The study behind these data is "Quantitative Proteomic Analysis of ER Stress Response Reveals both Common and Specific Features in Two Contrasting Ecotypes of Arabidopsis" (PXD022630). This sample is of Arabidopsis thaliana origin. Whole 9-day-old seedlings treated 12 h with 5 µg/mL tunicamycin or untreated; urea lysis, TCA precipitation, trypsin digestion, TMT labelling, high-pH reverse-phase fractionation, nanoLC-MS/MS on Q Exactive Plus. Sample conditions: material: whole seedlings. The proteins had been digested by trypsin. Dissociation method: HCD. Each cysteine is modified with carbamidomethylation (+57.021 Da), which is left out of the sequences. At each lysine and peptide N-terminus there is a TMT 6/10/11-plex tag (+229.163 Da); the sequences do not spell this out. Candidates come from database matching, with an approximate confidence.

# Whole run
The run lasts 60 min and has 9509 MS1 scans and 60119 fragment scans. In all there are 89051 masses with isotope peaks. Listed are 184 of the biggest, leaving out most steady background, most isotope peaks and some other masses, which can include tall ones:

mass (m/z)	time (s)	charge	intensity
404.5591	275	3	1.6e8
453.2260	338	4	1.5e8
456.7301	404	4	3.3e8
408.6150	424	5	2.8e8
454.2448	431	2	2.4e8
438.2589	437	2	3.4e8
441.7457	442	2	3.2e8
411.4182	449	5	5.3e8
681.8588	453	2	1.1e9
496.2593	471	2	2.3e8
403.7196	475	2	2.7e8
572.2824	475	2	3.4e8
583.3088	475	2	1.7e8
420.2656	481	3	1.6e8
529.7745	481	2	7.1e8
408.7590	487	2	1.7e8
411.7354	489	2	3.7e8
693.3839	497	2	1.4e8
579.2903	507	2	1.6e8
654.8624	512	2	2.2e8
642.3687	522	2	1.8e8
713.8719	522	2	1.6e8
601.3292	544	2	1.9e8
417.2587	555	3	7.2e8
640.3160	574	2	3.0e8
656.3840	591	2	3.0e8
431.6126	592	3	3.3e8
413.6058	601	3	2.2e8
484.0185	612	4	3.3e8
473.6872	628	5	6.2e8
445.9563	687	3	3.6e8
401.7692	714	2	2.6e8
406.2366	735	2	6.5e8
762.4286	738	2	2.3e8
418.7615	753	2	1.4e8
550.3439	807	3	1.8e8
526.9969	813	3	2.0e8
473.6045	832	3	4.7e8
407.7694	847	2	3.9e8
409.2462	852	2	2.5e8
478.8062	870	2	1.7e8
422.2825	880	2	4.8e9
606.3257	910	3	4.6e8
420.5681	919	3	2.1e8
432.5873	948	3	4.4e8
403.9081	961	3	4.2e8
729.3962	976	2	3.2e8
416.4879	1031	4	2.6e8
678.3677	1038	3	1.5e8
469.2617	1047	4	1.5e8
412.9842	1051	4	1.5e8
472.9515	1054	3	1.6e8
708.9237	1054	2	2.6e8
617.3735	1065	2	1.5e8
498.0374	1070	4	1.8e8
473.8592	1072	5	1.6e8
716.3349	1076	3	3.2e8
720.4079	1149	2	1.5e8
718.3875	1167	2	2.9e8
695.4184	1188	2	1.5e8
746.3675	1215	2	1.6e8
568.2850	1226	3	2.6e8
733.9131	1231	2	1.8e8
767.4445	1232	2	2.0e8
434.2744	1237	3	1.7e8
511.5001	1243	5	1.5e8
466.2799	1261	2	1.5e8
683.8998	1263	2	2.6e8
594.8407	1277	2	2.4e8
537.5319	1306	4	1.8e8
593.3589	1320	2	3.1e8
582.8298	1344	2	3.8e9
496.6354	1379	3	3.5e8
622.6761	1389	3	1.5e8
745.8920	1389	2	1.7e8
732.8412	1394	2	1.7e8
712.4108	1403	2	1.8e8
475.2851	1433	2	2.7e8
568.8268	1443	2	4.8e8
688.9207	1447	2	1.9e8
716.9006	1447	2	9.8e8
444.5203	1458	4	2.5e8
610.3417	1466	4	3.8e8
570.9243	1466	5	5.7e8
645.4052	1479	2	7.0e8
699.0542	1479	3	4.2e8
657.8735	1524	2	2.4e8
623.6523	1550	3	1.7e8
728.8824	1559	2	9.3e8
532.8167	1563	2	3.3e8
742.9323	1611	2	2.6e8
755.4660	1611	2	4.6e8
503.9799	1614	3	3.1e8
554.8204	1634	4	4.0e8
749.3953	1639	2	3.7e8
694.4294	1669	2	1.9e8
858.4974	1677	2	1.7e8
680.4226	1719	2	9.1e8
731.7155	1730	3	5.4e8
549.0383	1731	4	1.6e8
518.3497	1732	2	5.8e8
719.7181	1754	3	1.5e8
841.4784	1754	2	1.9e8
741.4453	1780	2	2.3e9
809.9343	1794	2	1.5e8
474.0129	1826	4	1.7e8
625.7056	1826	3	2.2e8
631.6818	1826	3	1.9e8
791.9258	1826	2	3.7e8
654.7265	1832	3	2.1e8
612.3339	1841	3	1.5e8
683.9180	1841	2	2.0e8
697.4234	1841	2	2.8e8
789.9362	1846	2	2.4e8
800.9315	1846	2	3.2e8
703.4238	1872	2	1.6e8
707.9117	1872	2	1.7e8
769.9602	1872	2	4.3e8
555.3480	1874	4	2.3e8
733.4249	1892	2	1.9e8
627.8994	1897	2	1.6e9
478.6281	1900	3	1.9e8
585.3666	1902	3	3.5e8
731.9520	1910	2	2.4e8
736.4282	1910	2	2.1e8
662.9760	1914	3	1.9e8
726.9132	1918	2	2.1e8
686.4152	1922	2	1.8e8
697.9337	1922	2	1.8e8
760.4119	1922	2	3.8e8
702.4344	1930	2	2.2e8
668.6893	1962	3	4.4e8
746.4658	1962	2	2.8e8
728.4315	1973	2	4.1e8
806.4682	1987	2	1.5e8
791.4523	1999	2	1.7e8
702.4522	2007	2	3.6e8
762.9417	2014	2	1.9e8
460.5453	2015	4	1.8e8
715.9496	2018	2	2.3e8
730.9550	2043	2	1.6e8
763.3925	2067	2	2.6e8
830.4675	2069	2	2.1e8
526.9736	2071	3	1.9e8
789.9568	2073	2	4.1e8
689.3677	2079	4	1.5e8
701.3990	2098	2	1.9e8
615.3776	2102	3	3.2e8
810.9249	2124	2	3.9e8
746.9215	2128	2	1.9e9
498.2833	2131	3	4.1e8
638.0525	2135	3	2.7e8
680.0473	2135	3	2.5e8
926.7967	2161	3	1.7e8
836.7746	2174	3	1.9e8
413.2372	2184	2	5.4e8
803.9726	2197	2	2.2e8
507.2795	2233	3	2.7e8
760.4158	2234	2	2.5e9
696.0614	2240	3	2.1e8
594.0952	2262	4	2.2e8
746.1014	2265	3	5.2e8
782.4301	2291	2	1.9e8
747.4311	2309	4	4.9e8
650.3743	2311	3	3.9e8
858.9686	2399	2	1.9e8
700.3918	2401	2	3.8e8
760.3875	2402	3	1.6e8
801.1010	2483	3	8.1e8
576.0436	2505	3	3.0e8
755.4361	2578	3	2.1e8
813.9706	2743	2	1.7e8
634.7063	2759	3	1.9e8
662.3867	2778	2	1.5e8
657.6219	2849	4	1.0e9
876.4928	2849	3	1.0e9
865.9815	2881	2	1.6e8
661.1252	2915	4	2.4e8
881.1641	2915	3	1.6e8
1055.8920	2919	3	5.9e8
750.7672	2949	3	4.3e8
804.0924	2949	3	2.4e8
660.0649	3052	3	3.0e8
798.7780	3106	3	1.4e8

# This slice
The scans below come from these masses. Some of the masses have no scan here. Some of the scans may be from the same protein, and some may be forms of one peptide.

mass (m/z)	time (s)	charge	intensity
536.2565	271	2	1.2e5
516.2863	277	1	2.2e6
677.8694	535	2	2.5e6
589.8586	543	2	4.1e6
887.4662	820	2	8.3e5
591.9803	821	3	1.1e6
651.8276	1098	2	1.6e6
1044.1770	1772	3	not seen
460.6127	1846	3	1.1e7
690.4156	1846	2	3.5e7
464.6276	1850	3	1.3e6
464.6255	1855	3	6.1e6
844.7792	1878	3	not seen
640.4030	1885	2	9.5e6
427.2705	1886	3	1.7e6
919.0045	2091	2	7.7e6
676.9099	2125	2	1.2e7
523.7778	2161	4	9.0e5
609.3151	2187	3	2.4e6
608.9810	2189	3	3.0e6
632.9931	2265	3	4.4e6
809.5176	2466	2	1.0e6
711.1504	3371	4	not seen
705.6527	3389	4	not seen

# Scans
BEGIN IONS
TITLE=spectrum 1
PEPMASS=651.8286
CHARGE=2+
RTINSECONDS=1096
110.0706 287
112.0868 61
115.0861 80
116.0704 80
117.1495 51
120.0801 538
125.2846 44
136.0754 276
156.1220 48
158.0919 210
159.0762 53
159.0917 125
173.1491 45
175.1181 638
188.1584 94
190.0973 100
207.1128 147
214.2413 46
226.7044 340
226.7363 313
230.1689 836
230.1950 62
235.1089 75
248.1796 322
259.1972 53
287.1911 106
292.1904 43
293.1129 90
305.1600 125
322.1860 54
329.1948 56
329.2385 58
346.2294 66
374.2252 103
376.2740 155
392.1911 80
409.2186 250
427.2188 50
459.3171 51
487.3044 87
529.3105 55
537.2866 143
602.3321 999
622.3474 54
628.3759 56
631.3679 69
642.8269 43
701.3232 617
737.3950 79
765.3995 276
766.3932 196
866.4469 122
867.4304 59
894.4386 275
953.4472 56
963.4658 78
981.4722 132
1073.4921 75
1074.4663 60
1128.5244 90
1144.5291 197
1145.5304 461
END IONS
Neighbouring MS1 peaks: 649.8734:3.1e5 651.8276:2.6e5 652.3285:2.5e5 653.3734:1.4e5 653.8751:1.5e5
Shortlist:
* GSLDYESFR (0.99)
From: Peroxisomal fatty acid beta-oxidation multifunctional protein MFP2 (MFP2, Q9ZPI5)
Labelled peaks: immonium R-NH3 at 112.0868 | immonium F at 120.0801 | immonium Y at 136.0754 | y_1-NH3 at 158.0919 | y_1 at 175.1181 | internal SF-CO at 207.1128 | tag ion at 230.1689 | internal SF at 235.1089 | a_1 at 259.1972 | b_1 at 287.1911 | internal YE at 293.1129 | y_2-NH3 at 305.1600 | y_2 at 322.1860 | a_2 at 346.2294 | b_2 at 374.2252 | y_3-NH3 at 392.1911 | y_3 at 409.2186 | a_3 at 459.3171 | b_3 at 487.3044 | b_4 at 602.3321 | precursor-H2O++ at 642.8269 | y_5 at 701.3232 | a_5 at 737.3950 | b_5 at 765.3995 | b_5 13C at 766.3932 | a_6 at 866.4469 | b_6 at 894.4386 | b_7-H2O at 963.4658 | b_7 at 981.4722 | b_8 at 1128.5244

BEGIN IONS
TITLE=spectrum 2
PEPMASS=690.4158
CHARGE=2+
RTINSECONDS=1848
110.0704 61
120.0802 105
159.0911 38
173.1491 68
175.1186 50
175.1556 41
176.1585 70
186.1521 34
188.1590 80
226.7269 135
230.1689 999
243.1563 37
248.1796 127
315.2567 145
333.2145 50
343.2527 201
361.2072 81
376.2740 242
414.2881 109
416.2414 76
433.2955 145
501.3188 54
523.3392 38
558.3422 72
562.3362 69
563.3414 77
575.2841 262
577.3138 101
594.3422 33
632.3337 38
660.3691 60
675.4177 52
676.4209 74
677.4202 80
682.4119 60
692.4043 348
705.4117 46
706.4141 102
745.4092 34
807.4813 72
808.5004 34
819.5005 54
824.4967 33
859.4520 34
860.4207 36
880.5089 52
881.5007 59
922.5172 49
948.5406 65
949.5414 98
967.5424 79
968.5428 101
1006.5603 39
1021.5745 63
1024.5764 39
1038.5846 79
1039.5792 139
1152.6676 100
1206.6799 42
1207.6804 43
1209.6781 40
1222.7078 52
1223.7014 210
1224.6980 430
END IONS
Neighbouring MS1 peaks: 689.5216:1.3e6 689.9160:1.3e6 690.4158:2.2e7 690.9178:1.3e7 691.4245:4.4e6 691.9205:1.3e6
Shortlist:
* LASGFLEGK (0.99)
From: Metacaspase-4 (AMC4, O64517)
Labelled peaks: immonium F at 120.0802 | tag ion at 230.1689 | a_1 at 315.2567 | b_1 at 343.2527 | y_1 at 376.2740 | b_2 at 414.2881 | y_2 at 433.2955 | b_3 at 501.3188 | b_4 at 558.3422 | y_3 at 562.3362 | y_4 at 675.4177 | a_5 at 677.4202 | b_5 at 705.4117 | y_7-H2O at 948.5406

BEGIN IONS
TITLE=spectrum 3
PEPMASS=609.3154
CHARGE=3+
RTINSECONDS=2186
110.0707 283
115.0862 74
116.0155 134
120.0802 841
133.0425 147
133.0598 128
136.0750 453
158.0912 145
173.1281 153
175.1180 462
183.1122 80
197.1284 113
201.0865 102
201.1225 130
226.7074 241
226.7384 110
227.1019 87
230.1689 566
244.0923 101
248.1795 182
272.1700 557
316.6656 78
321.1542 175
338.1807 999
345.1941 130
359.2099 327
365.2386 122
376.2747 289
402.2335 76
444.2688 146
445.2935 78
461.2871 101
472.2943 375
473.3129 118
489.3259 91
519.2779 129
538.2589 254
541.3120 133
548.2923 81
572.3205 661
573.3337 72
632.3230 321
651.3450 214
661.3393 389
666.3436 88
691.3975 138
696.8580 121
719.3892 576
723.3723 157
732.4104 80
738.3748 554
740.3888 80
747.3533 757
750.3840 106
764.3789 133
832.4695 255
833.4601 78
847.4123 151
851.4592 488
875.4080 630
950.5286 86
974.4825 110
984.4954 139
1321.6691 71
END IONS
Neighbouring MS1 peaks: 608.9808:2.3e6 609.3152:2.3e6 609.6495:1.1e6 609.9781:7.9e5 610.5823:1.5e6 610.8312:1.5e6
Shortlist:
* ELCDQVLSLAEYR picked at isotope +1 (0.99)
From: Probable nucleolar protein 5-1 (NOP5-1, O04658)
Labelled peaks: immonium C(cam) at 133.0425 | immonium Y at 136.0750 | y_1-NH3 at 158.0912 | internal LS-CO at 173.1281 | y_1 at 175.1180 | internal LS-H2O at 183.1122 | internal AE at 201.0865 | internal LS at 201.1225 | tag ion at 230.1689 | internal DQ at 244.0923 | y_2-NH3 at 321.1542 | y_2 at 338.1807 | b_1 at 359.2099 | b_2 at 472.2943 | y_4 at 538.2589 | b_3 at 632.3230 | y_5 at 651.3450 | y_6 at 738.3748 | b_4 at 747.3533 | a_5 at 847.4123 | y_7 at 851.4592 | b_5 at 875.4080 | y_8 at 950.5286 | b_6 at 974.4825

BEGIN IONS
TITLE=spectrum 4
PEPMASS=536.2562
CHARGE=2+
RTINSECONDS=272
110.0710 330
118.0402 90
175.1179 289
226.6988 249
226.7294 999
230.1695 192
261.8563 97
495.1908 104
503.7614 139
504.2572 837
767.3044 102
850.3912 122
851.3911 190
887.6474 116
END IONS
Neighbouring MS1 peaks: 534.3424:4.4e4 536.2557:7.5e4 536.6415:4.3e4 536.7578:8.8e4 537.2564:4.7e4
Shortlist: none found

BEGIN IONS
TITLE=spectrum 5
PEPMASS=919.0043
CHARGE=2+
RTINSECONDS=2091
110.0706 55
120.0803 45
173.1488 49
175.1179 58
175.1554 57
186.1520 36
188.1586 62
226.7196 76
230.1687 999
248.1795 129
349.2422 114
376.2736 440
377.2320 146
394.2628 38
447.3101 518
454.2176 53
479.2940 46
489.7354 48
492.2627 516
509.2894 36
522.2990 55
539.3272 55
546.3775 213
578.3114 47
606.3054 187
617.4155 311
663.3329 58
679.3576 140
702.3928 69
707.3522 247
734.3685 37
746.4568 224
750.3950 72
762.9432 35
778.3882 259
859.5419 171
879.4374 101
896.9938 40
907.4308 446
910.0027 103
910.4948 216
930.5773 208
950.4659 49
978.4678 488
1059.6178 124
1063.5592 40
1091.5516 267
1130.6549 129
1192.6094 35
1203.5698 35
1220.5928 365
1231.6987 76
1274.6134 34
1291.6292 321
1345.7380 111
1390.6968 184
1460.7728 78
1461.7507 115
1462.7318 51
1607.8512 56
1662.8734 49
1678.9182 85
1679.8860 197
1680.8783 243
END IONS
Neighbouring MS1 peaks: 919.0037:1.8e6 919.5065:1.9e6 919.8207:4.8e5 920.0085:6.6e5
Shortlist:
* FDNTAEALEAVAK (0.99)
From: Probable nucleolar protein 5-1 (NOP5-1, O04658)
Labelled peaks: immonium F at 120.0803 | tag ion at 230.1687 | a_1 at 349.2422 | y_1 at 376.2736 | b_1 at 377.2320 | y_2 at 447.3101 | b_2 at 492.2627 | y_3 at 546.3775 | a_3 at 578.3114 | b_3 at 606.3054 | y_4 at 617.4155 | a_4 at 679.3576 | b_4 at 707.3522 | y_5 at 746.4568 | a_5 at 750.3950 | b_5 at 778.3882 | y_6 at 859.5419 | a_6 at 879.4374 | b_6 at 907.4308 | precursor-H2O++ at 910.0027 | precursor-NH3++ at 910.4948 | y_7 at 930.5773 | a_7 at 950.4659 | b_7 at 978.4678 | y_8 at 1059.6178 | a_8 at 1063.5592 | b_8 at 1091.5516 | y_9 at 1130.6549 | a_9 at 1192.6094 | b_9-NH3 at 1203.5698 | b_9 at 1220.5928 | y_10 at 1231.6987 | b_10-NH3 at 1274.6134 | b_10 at 1291.6292 | y_11 at 1345.7380 | b_11 at 1390.6968 | y_12 at 1460.7728

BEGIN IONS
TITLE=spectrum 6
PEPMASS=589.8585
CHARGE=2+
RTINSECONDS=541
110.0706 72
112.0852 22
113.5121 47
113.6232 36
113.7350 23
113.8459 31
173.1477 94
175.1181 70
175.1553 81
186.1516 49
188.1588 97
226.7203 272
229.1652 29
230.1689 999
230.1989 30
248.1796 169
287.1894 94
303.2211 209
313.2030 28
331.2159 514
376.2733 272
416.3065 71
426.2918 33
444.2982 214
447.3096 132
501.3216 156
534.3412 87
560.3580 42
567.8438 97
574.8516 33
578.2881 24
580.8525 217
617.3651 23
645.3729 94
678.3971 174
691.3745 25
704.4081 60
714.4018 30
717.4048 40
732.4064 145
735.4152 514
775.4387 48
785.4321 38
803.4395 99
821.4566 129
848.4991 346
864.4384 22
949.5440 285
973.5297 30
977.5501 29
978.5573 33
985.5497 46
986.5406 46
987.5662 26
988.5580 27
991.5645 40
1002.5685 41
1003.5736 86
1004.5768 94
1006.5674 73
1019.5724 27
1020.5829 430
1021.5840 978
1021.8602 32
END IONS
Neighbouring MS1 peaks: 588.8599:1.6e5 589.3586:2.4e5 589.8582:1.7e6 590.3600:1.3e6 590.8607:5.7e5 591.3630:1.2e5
Shortlist:
* TLGSGSAK (0.99)
From: Probable histone H2A.1 (At1g51060, Q9C681)
Labelled peaks: tag ion at 230.1689 | a_1 at 303.2211 | b_1 at 331.2159 | y_1 at 376.2733 | a_2 at 416.3065 | b_2-H2O at 426.2918 | b_2 at 444.2982 | y_2 at 447.3096 | b_3 at 501.3216 | y_3 at 534.3412 | precursor-H2O++ at 580.8525 | b_5 at 645.3729 | y_5 at 678.3971 | a_6 at 704.4081 | y_6-H2O at 717.4048 | b_6 at 732.4064 | y_6 at 735.4152 | a_7 at 775.4387 | b_7-H2O at 785.4321 | b_7 at 803.4395 | y_7 at 848.4991

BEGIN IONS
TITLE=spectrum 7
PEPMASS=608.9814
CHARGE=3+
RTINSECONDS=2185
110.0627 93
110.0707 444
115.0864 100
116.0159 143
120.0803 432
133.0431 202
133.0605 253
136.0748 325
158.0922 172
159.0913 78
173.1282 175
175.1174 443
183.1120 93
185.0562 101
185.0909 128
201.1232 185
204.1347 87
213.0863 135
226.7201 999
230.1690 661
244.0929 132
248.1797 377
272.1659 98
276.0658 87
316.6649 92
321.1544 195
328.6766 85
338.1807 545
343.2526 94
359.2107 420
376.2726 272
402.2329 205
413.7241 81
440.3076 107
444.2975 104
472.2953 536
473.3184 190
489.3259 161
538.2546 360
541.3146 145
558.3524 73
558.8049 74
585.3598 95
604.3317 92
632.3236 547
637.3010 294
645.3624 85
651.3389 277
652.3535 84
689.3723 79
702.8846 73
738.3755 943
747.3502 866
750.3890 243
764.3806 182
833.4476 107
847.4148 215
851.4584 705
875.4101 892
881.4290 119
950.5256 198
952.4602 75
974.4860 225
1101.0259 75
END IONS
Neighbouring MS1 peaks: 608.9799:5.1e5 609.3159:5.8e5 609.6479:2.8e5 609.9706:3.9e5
Shortlist:
* ELCDQVLSLAEYR (0.99)
From: Probable nucleolar protein 5-1 (NOP5-1, O04658)
Labelled peaks: immonium C(cam) at 133.0431 | immonium Y at 136.0748 | y_1-NH3 at 158.0922 | internal LS-CO at 173.1282 | y_1 at 175.1174 | internal LS-H2O at 183.1120 | internal LS at 201.1232 | tag ion at 230.1690 | internal DQ at 244.0929 | internal CD at 276.0658 | y_2-NH3 at 321.1544 | y_2 at 338.1807 | b_1 at 359.2107 | a_2 at 444.2975 | b_2 at 472.2953 | y_4 at 538.2546 | a_3 at 604.3317 | b_3 at 632.3236 | y_5 at 651.3389 | y_5 13C at 652.3535 | y_6 at 738.3755 | b_4 at 747.3502 | y_7-H2O at 833.4476 | a_5 at 847.4148 | y_7 at 851.4584 | b_5 at 875.4101 | y_8 at 950.5256 | b_6 at 974.4860

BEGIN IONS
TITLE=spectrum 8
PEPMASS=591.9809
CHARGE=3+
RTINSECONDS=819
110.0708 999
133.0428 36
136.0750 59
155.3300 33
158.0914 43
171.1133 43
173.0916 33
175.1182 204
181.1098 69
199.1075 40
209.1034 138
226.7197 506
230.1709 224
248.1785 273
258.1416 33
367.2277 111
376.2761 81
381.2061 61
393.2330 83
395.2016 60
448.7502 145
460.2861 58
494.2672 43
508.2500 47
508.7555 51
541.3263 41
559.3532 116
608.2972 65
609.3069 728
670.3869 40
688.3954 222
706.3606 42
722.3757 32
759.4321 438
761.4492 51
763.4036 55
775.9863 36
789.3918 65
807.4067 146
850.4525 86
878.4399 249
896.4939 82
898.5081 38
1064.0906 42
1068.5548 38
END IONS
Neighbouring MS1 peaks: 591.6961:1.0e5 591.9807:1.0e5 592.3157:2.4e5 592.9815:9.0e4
Shortlist:
* YTDPTAHAEVTAIR (0.99)
From: Guanosine deaminase (GSDA, Q94BU8)
Labelled peaks: immonium H at 110.0708 | immonium Y at 136.0750 | y_1-NH3 at 158.0914 | internal PT-CO at 171.1133 | internal TA at 173.0916 | y_1 at 175.1182 | internal AH-CO at 181.1098 | internal PT at 199.1075 | internal AH at 209.1034 | tag ion at 230.1709 | b_1 at 393.2330 | y_8++ at 448.7502 | y_4 at 460.2861 | b_7++ at 508.2500 | b_7++ 13C at 508.7555 | y_5 at 559.3532 | b_9++ at 608.2972 | b_3 at 609.3069 | y_6-H2O at 670.3869 | y_6 at 688.3954 | b_4 at 706.3606 | y_7 at 759.4321 | b_5-H2O at 789.3918 | b_5 at 807.4067 | a_6 at 850.4525 | b_6 at 878.4399 | y_8 at 896.4939

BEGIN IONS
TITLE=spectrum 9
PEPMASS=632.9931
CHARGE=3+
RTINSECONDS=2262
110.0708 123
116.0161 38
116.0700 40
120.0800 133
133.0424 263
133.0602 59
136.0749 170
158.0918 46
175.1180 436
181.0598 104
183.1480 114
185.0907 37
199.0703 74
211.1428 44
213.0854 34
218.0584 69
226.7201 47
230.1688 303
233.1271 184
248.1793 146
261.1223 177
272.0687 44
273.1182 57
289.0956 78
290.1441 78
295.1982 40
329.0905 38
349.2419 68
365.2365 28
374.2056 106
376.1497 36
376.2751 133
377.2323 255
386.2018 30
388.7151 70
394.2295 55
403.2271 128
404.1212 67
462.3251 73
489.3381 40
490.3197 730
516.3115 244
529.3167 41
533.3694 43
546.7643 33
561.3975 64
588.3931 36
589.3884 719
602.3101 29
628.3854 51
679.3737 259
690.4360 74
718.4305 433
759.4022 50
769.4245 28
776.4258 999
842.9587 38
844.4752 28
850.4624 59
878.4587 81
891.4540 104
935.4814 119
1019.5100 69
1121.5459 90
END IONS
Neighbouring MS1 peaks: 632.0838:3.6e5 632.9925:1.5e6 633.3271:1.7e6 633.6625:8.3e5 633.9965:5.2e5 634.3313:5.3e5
Shortlist:
* FLVECGADPYLIDR (0.99)
From: Peroxisomal fatty acid beta-oxidation multifunctional protein MFP2 (MFP2, Q9ZPI5)
Labelled peaks: immonium F at 120.0800 | immonium C(cam) at 133.0424 | immonium Y at 136.0749 | y_1-NH3 at 158.0918 | y_1 at 175.1180 | internal DP-CO at 185.0907 | internal DP at 213.0854 | internal CG at 218.0584 | tag ion at 230.1688 | internal PY-CO at 233.1271 | internal PY at 261.1223 | y_2-NH3 at 273.1182 | internal CGA at 289.0956 | y_2 at 290.1441 | a_1 at 349.2419 | internal PYL at 374.2056 | internal DPY at 376.1497 | b_1 at 377.2323 | y_3-NH3 at 386.2018 | y_6++ at 388.7151 | y_3 at 403.2271 | internal CGAD at 404.1212 | a_2 at 462.3251 | b_2 at 490.3197 | y_4 at 516.3115 | a_3 at 561.3975 | b_3 at 589.3884 | internal PYLID at 602.3101 | y_5 at 679.3737 | a_4 at 690.4360 | b_4 at 718.4305 | y_6-NH3 at 759.4022 | y_6 at 776.4258 | a_5 at 850.4624 | b_5 at 878.4587 | y_7 at 891.4540 | b_6 at 935.4814 | y_9 at 1019.5100 | b_8 at 1121.5459

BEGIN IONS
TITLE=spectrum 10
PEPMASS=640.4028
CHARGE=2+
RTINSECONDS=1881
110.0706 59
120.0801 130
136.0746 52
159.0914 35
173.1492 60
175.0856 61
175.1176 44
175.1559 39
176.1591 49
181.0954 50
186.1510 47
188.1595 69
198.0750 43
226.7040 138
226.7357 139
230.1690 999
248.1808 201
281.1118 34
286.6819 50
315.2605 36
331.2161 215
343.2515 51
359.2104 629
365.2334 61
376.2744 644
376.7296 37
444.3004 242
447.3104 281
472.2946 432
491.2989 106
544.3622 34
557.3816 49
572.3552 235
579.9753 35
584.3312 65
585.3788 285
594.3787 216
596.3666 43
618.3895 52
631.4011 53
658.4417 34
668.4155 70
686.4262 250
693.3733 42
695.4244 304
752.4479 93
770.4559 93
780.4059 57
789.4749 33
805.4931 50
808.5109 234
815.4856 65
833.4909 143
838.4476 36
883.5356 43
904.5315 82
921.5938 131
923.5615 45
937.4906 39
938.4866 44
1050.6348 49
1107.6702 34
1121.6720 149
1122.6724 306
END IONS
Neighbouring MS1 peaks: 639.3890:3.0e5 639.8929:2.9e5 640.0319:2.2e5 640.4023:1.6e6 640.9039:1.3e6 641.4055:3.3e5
Shortlist:
* EILTFAK (0.99)
From: Peroxisomal fatty acid beta-oxidation multifunctional protein MFP2 (MFP2, Q9ZPI5)
Labelled peaks: immonium F at 120.0801 | tag ion at 230.1690 | a_1 at 331.2161 | b_1 at 359.2104 | y_1 at 376.2744 | a_2 at 444.3004 | y_2 at 447.3104 | b_2 at 472.2946 | a_3 at 557.3816 | b_3 at 585.3788 | y_3 at 594.3787 | precursor-H2O++ at 631.4011 | b_4-H2O at 668.4155 | b_4 at 686.4262 | y_4 at 695.4244 | a_5 at 805.4931 | y_5 at 808.5109 | b_5-H2O at 815.4856 | b_5 at 833.4909 | b_6 at 904.5315 | y_6 at 921.5938

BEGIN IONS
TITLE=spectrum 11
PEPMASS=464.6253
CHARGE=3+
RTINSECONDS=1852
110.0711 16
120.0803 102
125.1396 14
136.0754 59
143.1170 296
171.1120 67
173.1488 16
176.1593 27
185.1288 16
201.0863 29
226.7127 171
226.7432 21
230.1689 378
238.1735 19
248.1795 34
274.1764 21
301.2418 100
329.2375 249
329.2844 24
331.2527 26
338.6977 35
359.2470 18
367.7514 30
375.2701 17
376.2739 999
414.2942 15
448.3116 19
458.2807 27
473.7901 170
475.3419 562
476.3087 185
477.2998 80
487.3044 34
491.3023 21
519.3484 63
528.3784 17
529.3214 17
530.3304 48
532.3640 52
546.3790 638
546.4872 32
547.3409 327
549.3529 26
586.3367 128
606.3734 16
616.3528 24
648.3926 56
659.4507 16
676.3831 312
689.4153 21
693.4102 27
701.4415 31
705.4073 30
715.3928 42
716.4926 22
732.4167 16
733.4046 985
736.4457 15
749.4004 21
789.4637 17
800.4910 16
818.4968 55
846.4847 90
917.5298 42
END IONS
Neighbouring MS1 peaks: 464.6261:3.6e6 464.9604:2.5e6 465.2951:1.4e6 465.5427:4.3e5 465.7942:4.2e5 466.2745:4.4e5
Shortlist:
* VFAEGIAVK (0.99)
From: Peroxisomal fatty acid beta-oxidation multifunctional protein MFP2 (MFP2, Q9ZPI5)
Labelled peaks: immonium F at 120.0803 | internal GI-CO at 143.1170 | internal GI at 171.1120 | internal IA at 185.1288 | internal AE at 201.0863 | tag ion at 230.1689 | y_2++ at 238.1735 | a_1 at 301.2418 | b_1 at 329.2375 | y_1-NH3 at 359.2470 | y_1 at 376.2739 | a_2 at 448.3116 | y_2 at 475.3419 | b_2 at 476.3087 | a_3 at 519.3484 | y_3 at 546.3790 | b_3 at 547.3409 | a_4 at 648.3926 | b_4 at 676.3831 | a_5 at 705.4073 | b_5-H2O at 715.3928 | b_5 at 733.4046 | a_6 at 818.4968 | b_6 at 846.4847 | b_7 at 917.5298

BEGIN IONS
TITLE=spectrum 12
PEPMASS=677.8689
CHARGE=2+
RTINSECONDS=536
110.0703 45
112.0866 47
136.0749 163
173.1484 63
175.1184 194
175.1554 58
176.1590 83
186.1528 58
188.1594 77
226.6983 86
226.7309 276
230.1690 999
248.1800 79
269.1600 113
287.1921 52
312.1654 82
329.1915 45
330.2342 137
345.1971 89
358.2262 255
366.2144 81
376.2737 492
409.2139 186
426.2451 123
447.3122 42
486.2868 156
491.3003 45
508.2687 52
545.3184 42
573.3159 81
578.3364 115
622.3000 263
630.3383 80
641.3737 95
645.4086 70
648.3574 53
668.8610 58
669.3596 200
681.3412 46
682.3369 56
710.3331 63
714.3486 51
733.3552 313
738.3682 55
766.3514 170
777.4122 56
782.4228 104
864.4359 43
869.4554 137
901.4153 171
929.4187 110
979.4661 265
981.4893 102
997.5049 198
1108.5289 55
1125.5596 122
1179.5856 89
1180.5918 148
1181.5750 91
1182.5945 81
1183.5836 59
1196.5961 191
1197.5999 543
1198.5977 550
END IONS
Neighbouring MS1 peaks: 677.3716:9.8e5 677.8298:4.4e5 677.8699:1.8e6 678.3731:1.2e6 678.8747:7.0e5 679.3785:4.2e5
Shortlist:
* QQSGFSDK (0.99)
From: Probable rRNA-processing protein EBP2 homolog (EBP2, Q9LUJ5)
Labelled peaks: tag ion at 230.1690 | a_1 at 330.2342 | b_1 at 358.2262 | y_1 at 376.2737 | b_2 at 486.2868 | y_2 at 491.3003 | a_3 at 545.3184 | b_3 at 573.3159 | y_3 at 578.3364 | b_4 at 630.3383 | precursor-H2O++ at 668.8610 | precursor-NH3++ at 669.3596 | b_5 at 777.4122 | y_5 at 782.4228 | b_6 at 864.4359 | y_6 at 869.4554 | b_7 at 979.4661 | y_7 at 997.5049

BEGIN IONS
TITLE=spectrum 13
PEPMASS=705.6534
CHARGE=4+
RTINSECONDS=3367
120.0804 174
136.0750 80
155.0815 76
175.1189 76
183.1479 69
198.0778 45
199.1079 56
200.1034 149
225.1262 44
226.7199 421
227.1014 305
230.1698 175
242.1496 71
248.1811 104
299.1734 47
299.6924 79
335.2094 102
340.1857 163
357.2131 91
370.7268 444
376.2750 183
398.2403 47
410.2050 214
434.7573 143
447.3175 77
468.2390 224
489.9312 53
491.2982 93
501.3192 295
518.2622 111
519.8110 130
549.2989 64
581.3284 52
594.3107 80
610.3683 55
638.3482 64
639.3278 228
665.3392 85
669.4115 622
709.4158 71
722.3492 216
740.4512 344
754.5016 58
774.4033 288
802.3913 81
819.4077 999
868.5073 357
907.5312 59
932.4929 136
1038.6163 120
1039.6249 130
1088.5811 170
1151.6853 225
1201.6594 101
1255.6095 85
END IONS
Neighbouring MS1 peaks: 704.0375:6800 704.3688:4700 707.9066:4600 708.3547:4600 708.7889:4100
Shortlist:
* ISAPAAQLGLPELQLGVIPGFGGTQR (0.99)
From: Peroxisomal fatty acid beta-oxidation multifunctional protein MFP2 (MFP2, Q9ZPI5)
Labelled peaks: immonium F at 120.0804 | internal PG at 155.0815 | y_1 at 175.1189 | internal PE-CO at 199.1079 | internal AQ at 200.1034 | internal PE at 227.1014 | tag ion at 230.1698 | internal QL at 242.1496 | internal QLG at 299.1734 | internal LPE at 340.1857 | internal QLGV at 398.2403 | y_8++ at 410.2050 | internal PELQ at 468.2390 | b_3 at 501.3192 | y_5 at 518.2622 | internal PELQL at 581.3284 | internal PELQLG at 638.3482 | y_6 at 665.3392 | b_5 at 669.4115 | y_7 at 722.3492 | b_6 at 740.4512 | y_8-NH3 at 802.3913 | y_8 at 819.4077 | b_7 at 868.5073 | y_9 at 932.4929 | b_9 at 1038.6163 | b_9 13C at 1039.6249 | y_11 at 1088.5811 | b_10 at 1151.6853 | y_12 at 1201.6594

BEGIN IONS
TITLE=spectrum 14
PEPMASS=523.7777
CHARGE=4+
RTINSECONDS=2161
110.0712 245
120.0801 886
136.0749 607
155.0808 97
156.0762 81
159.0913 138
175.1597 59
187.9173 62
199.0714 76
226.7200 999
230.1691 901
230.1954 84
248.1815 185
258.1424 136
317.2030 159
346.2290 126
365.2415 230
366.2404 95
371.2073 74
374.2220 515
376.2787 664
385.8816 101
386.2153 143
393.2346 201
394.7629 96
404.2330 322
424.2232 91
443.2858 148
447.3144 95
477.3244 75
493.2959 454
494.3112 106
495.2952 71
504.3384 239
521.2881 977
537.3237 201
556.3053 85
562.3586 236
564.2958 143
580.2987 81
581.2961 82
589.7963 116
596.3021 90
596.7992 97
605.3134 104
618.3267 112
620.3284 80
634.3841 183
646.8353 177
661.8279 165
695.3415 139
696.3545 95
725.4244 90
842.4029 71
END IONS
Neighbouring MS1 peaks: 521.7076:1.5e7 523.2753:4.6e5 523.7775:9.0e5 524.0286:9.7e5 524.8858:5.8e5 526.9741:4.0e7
Shortlist: unidentified

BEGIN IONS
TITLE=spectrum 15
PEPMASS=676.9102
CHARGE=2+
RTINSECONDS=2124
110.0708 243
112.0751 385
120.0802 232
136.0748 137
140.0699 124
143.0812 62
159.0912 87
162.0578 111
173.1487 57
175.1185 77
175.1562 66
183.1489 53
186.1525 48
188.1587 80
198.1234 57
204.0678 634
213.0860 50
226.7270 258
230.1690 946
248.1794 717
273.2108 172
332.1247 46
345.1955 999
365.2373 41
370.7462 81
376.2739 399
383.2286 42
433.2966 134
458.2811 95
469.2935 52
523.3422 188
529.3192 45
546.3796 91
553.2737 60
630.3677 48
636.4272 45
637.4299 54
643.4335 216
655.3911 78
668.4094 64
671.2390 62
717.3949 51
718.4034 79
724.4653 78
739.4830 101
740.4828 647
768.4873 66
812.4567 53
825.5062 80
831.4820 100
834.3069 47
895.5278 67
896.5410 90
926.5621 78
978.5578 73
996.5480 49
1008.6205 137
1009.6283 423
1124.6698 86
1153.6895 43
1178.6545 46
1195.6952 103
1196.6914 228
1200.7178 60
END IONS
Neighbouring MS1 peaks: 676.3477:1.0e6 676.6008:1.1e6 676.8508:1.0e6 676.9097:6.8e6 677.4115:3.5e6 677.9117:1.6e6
Shortlist:
* DALTSFIK (0.90)
From: Emb2735 (At5g06240, A0A178UQ00)
Labelled peaks: immonium F at 120.0802 | tag ion at 230.1690 | b_1 at 345.1955 | y_1 at 376.2739 | y_6++ at 469.2935 | b_3 at 529.3192 | b_4 at 630.3677 | y_3 at 636.4272 | precursor-NH3++ at 668.4094 | b_5 at 717.3949 | y_7 at 1008.6205

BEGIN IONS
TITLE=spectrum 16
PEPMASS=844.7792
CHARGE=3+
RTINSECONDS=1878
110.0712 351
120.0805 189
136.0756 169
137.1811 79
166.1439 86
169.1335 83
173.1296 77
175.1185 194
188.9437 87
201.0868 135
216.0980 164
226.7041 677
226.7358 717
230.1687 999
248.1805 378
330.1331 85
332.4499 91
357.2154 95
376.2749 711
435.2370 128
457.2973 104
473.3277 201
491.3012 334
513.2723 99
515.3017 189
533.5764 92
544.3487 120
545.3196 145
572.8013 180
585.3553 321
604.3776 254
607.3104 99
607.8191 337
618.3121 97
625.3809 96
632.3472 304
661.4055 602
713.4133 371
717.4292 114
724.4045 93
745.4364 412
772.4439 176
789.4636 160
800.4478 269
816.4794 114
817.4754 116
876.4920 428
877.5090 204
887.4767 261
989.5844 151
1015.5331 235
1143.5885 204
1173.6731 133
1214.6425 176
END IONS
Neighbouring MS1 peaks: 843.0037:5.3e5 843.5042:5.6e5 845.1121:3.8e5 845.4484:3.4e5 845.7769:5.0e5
Shortlist:
* NLQQSSQQAEEALSQGLDK (0.99)
From: Transcription factor TGA3 (TGA3, Q39234)
Labelled peaks: tag ion at 230.1687 | internal AEE at 330.1331 | y_1 at 376.2749 | b_2 at 457.2973 | y_2 at 491.3012 | b_3 at 585.3553 | y_3 at 604.3776 | y_4 at 661.4055 | b_4 at 713.4133 | y_5-NH3 at 772.4439 | y_5 at 789.4636 | b_5 at 800.4478 | y_6 at 876.4920 | y_6 13C at 877.5090 | b_6 at 887.4767 | y_7 at 989.5844 | b_7 at 1015.5331 | b_8 at 1143.5885 | b_9 at 1214.6425

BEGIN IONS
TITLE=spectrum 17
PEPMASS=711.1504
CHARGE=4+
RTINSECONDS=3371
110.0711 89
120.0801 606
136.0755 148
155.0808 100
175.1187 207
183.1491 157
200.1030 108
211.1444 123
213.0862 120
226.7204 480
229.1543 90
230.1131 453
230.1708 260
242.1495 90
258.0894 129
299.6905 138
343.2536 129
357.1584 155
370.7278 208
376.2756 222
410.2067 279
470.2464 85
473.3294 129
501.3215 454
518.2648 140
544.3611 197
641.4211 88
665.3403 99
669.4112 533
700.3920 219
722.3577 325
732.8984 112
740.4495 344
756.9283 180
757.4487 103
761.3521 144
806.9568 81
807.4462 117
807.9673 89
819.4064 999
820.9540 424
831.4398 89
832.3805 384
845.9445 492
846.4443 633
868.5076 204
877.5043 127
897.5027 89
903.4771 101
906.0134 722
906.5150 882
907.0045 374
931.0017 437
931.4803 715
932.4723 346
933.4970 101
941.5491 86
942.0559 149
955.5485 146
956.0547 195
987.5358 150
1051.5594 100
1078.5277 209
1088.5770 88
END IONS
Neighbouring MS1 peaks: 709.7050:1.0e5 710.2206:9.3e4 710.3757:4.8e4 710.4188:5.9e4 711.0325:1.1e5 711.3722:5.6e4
Compared with scan 13, this peptide measures about 21.99 Da heavier. Recurring here: scan 13's b_7, y_1, y_5, y_6, y_7, y_8, y_8++ and y_11.
Shortlist:
* ISAPAAQLGLPELQLGVIPGFGGTQR with a sodium ion in place of a proton (+21.982 Da); the site is not settled (0.90)
From: Peroxisomal fatty acid beta-oxidation multifunctional protein MFP2 (MFP2, Q9ZPI5)
Labelled peaks: immonium F at 120.0801 | y_1 at 175.1187 | tag ion at 230.1708 | b_1 at 343.2536 | y_8++ at 410.2067 | a_3 at 473.3294 | b_3 at 501.3215 | y_5 at 518.2648 | a_5 at 641.4211 | y_6 at 665.3403 | b_5 at 669.4112 | y_7 at 722.3577 | b_6 at 740.4495 | y_8 at 819.4064 | y_16++ at 845.9445 | y_16++ 13C at 846.4443 | b_7 at 868.5076 | y_18++ at 931.0017 | y_19++ at 987.5358 | y_20++ at 1051.5594 | y_11 at 1088.5770

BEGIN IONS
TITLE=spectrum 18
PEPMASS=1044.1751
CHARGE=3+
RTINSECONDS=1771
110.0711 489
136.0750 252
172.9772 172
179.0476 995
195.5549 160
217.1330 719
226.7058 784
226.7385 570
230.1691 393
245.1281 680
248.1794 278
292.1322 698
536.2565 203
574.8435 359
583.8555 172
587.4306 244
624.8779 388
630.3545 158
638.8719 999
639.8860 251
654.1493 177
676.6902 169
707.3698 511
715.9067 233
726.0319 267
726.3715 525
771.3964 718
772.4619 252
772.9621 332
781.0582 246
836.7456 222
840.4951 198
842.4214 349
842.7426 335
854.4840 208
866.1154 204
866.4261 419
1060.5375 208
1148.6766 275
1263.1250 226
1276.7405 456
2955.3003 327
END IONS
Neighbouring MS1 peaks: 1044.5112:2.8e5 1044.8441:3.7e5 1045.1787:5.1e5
Shortlist:
* KQGFTQQPGLYCHDGYANAPFIC (0.90)
From: Metacaspase-4 (AMC4, O64517)
Labelled peaks: immonium H at 110.0711 | immonium Y at 136.0750 | y_1 at 179.0476 | tag ion at 230.1691 | y_2 at 292.1322 | y_4 at 536.2565 | b_6++ at 574.8435 | b_1 at 587.4306 | b_7-NH3++ at 630.3545 | b_7++ at 638.8719 | b_9++ at 715.9067 | b_10++ at 772.4619 | b_10++ 13C at 772.9621 | b_6 at 1148.6766 | b_7 at 1276.7405

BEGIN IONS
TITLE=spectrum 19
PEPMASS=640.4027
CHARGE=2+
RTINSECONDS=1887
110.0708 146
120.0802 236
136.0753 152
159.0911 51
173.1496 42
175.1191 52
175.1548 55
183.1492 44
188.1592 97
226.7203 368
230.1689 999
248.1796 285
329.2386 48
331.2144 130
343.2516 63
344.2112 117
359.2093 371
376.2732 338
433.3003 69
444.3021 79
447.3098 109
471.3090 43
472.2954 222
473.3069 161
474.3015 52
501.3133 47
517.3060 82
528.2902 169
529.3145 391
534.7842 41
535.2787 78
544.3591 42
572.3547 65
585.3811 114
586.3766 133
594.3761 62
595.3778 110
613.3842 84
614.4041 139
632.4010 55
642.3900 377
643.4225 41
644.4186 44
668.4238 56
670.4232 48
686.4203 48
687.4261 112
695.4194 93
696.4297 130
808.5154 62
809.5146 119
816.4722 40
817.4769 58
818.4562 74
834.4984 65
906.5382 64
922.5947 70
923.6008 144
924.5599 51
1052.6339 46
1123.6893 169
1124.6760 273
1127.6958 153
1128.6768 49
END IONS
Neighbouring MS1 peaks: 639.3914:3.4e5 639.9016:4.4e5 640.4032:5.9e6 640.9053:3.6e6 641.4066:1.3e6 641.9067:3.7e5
Same precursor as scan 10 and at about the same time. Recurring here: scan 10's b_2, b_3, b_4, y_1, y_2, y_3, y_4 and y_5.
Shortlist:
* EILTFAK (0.99)
From: Peroxisomal fatty acid beta-oxidation multifunctional protein MFP2 (MFP2, Q9ZPI5)
Labelled peaks: immonium F at 120.0802 | tag ion at 230.1689 | a_1 at 331.2144 | b_1 at 359.2093 | y_1 at 376.2732 | a_2 at 444.3021 | y_2 at 447.3098 | b_2 at 472.2954 | b_3 at 585.3811 | y_3 at 594.3761 | b_4-H2O at 668.4238 | b_4 at 686.4203 | y_4 at 695.4194 | y_5 at 808.5154

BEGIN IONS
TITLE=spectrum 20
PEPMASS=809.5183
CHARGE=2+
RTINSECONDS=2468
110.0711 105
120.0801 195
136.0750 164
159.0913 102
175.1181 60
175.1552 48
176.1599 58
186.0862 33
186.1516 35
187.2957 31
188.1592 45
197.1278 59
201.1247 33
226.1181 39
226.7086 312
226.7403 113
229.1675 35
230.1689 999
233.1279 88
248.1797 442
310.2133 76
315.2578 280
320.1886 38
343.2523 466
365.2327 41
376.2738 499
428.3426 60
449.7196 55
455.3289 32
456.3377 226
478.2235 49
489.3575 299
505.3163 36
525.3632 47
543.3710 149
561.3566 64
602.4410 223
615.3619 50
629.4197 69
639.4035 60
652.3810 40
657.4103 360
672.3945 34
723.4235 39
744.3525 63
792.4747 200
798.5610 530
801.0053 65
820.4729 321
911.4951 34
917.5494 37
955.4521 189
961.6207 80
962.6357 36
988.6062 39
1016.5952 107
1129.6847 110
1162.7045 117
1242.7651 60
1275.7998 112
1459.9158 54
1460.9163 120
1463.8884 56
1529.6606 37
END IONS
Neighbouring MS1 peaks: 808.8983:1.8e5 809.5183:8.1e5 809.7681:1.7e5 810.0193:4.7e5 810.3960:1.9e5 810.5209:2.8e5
Shortlist:
* ILSNYPVILK (0.99)
From: Peroxisomal fatty acid beta-oxidation multifunctional protein MFP2 (MFP2, Q9ZPI5)
Labelled peaks: immonium Y at 136.0750 | internal PV at 197.1278 | internal LS at 201.1247 | tag ion at 230.1689 | internal PVI at 310.2133 | a_1 at 315.2578 | b_1 at 343.2523 | y_1 at 376.2738 | a_2 at 428.3426 | b_2 at 456.3377 | internal LSNY at 478.2235 | y_2 at 489.3575 | b_3-H2O at 525.3632 | b_3 at 543.3710 | y_3 at 602.4410 | a_4 at 629.4197 | b_4-H2O at 639.4035 | b_4 at 657.4103 | a_5 at 792.4747 | y_5 at 798.5610 | precursor-NH3++ at 801.0053 | b_5 at 820.4729 | y_6 at 961.6207 | y_6 13C at 962.6357 | a_7 at 988.6062 | b_7 at 1016.5952 | b_8 at 1129.6847 | y_8 at 1162.7045 | b_9 at 1242.7651 | y_9 at 1275.7998

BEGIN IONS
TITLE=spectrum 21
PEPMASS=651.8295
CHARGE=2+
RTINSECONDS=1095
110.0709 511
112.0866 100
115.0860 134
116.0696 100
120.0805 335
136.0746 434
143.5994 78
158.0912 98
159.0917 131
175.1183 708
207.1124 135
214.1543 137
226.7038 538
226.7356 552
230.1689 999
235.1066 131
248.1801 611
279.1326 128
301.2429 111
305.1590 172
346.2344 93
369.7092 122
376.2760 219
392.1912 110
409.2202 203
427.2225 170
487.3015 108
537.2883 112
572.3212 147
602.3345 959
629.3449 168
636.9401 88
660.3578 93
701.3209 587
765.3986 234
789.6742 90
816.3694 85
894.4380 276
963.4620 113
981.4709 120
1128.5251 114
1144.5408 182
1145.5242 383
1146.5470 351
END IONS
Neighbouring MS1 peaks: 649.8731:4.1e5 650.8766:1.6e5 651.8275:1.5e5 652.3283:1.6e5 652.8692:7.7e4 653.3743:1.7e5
Same precursor as scan 1 and at about the same time. The peaks in common include that scan's b_4, b_5, b_6, b_7, b_8, y_1, y_3 and y_5.
Shortlist:
* GSLDYESFR (0.99)
From: Peroxisomal fatty acid beta-oxidation multifunctional protein MFP2 (MFP2, Q9ZPI5)
Labelled peaks: immonium R-NH3 at 112.0866 | immonium F at 120.0805 | immonium Y at 136.0746 | y_1-NH3 at 158.0912 | y_1 at 175.1183 | internal SF-CO at 207.1124 | tag ion at 230.1689 | internal SF at 235.1066 | y_2-NH3 at 305.1590 | a_2 at 346.2344 | y_3-NH3 at 392.1912 | y_3 at 409.2202 | b_3 at 487.3015 | b_4 at 602.3345 | y_5 at 701.3209 | b_5 at 765.3986 | b_6 at 894.4380 | b_7-H2O at 963.4620 | b_7 at 981.4709 | b_8 at 1128.5251

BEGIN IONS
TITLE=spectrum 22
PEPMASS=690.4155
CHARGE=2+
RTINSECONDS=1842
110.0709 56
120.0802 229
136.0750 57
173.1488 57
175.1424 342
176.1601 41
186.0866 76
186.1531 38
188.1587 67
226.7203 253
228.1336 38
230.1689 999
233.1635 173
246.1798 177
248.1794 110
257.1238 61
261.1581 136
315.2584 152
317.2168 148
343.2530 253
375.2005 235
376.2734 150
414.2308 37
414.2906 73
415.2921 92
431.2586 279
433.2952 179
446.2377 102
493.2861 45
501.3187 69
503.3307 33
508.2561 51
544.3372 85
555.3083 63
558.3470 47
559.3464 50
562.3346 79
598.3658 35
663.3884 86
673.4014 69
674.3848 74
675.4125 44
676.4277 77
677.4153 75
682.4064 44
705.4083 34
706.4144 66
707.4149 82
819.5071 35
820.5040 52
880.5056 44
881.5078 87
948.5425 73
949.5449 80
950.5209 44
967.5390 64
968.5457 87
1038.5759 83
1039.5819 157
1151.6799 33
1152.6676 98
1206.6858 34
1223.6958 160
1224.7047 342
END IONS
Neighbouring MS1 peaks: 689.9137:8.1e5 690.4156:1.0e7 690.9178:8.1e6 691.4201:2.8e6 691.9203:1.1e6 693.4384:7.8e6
Same precursor as scan 2 and at about the same time. Recurring here: scan 2's b_2, b_3, b_4, b_5, y_1, y_2, y_3 and y_4.
Shortlist:
* LASGFLEGK (0.99)
From: Metacaspase-4 (AMC4, O64517)
Labelled peaks: immonium F at 120.0802 | tag ion at 230.1689 | a_1 at 315.2584 | b_1 at 343.2530 | y_1 at 376.2734 | b_2 at 414.2906 | y_6-H2O++ at 431.2586 | y_2 at 433.2952 | b_3 at 501.3187 | y_3-H2O at 544.3372 | b_4 at 558.3470 | y_3 at 562.3346 | y_4 at 675.4125 | a_5 at 677.4153 | b_5 at 705.4083 | y_7-H2O at 948.5425 | y_7-H2O 13C at 949.5449

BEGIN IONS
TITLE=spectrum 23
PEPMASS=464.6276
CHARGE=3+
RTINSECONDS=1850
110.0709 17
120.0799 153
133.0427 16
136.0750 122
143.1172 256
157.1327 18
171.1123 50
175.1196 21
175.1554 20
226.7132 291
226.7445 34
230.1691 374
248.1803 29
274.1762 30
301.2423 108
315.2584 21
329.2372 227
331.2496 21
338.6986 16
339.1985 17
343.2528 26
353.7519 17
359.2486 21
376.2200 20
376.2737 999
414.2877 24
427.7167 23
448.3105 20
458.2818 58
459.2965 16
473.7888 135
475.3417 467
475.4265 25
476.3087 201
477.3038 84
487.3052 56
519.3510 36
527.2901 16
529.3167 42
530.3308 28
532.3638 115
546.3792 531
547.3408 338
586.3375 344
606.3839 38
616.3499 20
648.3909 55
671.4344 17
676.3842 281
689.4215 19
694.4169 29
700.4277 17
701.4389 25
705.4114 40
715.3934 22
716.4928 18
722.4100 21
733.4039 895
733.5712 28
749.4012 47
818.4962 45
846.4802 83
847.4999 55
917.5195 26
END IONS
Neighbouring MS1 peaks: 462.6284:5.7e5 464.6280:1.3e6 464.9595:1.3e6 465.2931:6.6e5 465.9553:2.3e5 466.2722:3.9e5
The same precursor as scan 11 and at about the same time. The peaks in common include that scan's b_3, b_4, b_5, b_6, b_7, y_1, y_2 and y_3.
Shortlist:
* VFAEGIAVK (0.90)
From: Peroxisomal fatty acid beta-oxidation multifunctional protein MFP2 (MFP2, Q9ZPI5)
Labelled peaks: immonium F at 120.0799 | internal GI-CO at 143.1172 | internal GI at 171.1123 | tag ion at 230.1691 | a_1 at 301.2423 | b_1 at 329.2372 | y_1-NH3 at 359.2486 | y_1 at 376.2737 | a_2 at 448.3105 | y_2 at 475.3417 | b_2 at 476.3087 | b_2 13C at 477.3038 | a_3 at 519.3510 | y_3 at 546.3792 | b_3 at 547.3408 | a_4 at 648.3909 | b_4 at 676.3842 | a_5 at 705.4114 | b_5-H2O at 715.3934 | b_5 at 733.4039 | a_6 at 818.4962 | b_6 at 846.4802 | b_7 at 917.5195

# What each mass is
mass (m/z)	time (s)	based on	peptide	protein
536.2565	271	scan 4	not assigned	-
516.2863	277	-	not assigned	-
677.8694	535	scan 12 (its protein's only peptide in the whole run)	QQSGFSDK	EBP2 (rests on one peptide)
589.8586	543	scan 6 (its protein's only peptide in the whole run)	TLGSGSAK	At1g51060 (rests on one peptide)
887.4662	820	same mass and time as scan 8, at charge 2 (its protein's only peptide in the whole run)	YTDPTAHAEVTAIR	GSDA (rests on one peptide)
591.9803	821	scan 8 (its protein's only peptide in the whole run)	YTDPTAHAEVTAIR	GSDA (rests on one peptide)
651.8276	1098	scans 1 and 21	GSLDYESFR	MFP2
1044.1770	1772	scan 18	KQGFTQQPGLYCHDGYANAPFIC	AMC4
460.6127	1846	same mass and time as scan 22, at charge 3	LASGFLEGK	AMC4
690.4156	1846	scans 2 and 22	LASGFLEGK	AMC4
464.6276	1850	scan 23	VFAEGIAVK	MFP2
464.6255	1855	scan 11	VFAEGIAVK	MFP2
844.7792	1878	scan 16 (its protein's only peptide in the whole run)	NLQQSSQQAEEALSQGLDK	TGA3 (rests on one peptide)
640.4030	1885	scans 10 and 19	EILTFAK	MFP2
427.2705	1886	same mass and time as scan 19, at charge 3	EILTFAK	MFP2
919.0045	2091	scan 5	FDNTAEALEAVAK	NOP5-1
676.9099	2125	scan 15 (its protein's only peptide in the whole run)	DALTSFIK	Emb2735 (A0A178UQ00) (rests on one peptide)
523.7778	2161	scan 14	not assigned	-
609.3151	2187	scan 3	ELCDQVLSLAEYR picked at isotope +1	NOP5-1
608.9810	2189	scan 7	ELCDQVLSLAEYR	NOP5-1
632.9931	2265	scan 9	FLVECGADPYLIDR	MFP2
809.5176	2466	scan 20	ILSNYPVILK	MFP2
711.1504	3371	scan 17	ISAPAAQLGLPELQLGVIPGFGGTQR plus a sodium ion in place of a proton (+21.982 Da), site not determined	MFP2
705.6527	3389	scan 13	ISAPAAQLGLPELQLGVIPGFGGTQR	MFP2

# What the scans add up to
- Scans 1, 9, 10, 11, 13, 17, 19, 20, 21 and 23: 6 peptides of Peroxisomal fatty acid beta-oxidation multifunctional protein MFP2 (MFP2, Q9ZPI5). These scans cover residues 128-153, 229-235, 332-341, 382-390, 511-524 and 642-650 of its 725 residues.
- Scans 2, 18 and 22: 2 peptides of Metacaspase-4 (AMC4, O64517). These scans cover residues 294-302 and 396-418 of its 418 residues.
- Scans 3, 5 and 7: 2 peptides of Probable nucleolar protein 5-1 (NOP5-1, O04658). These scans cover residues 50-62 and 254-266 of its 533 residues.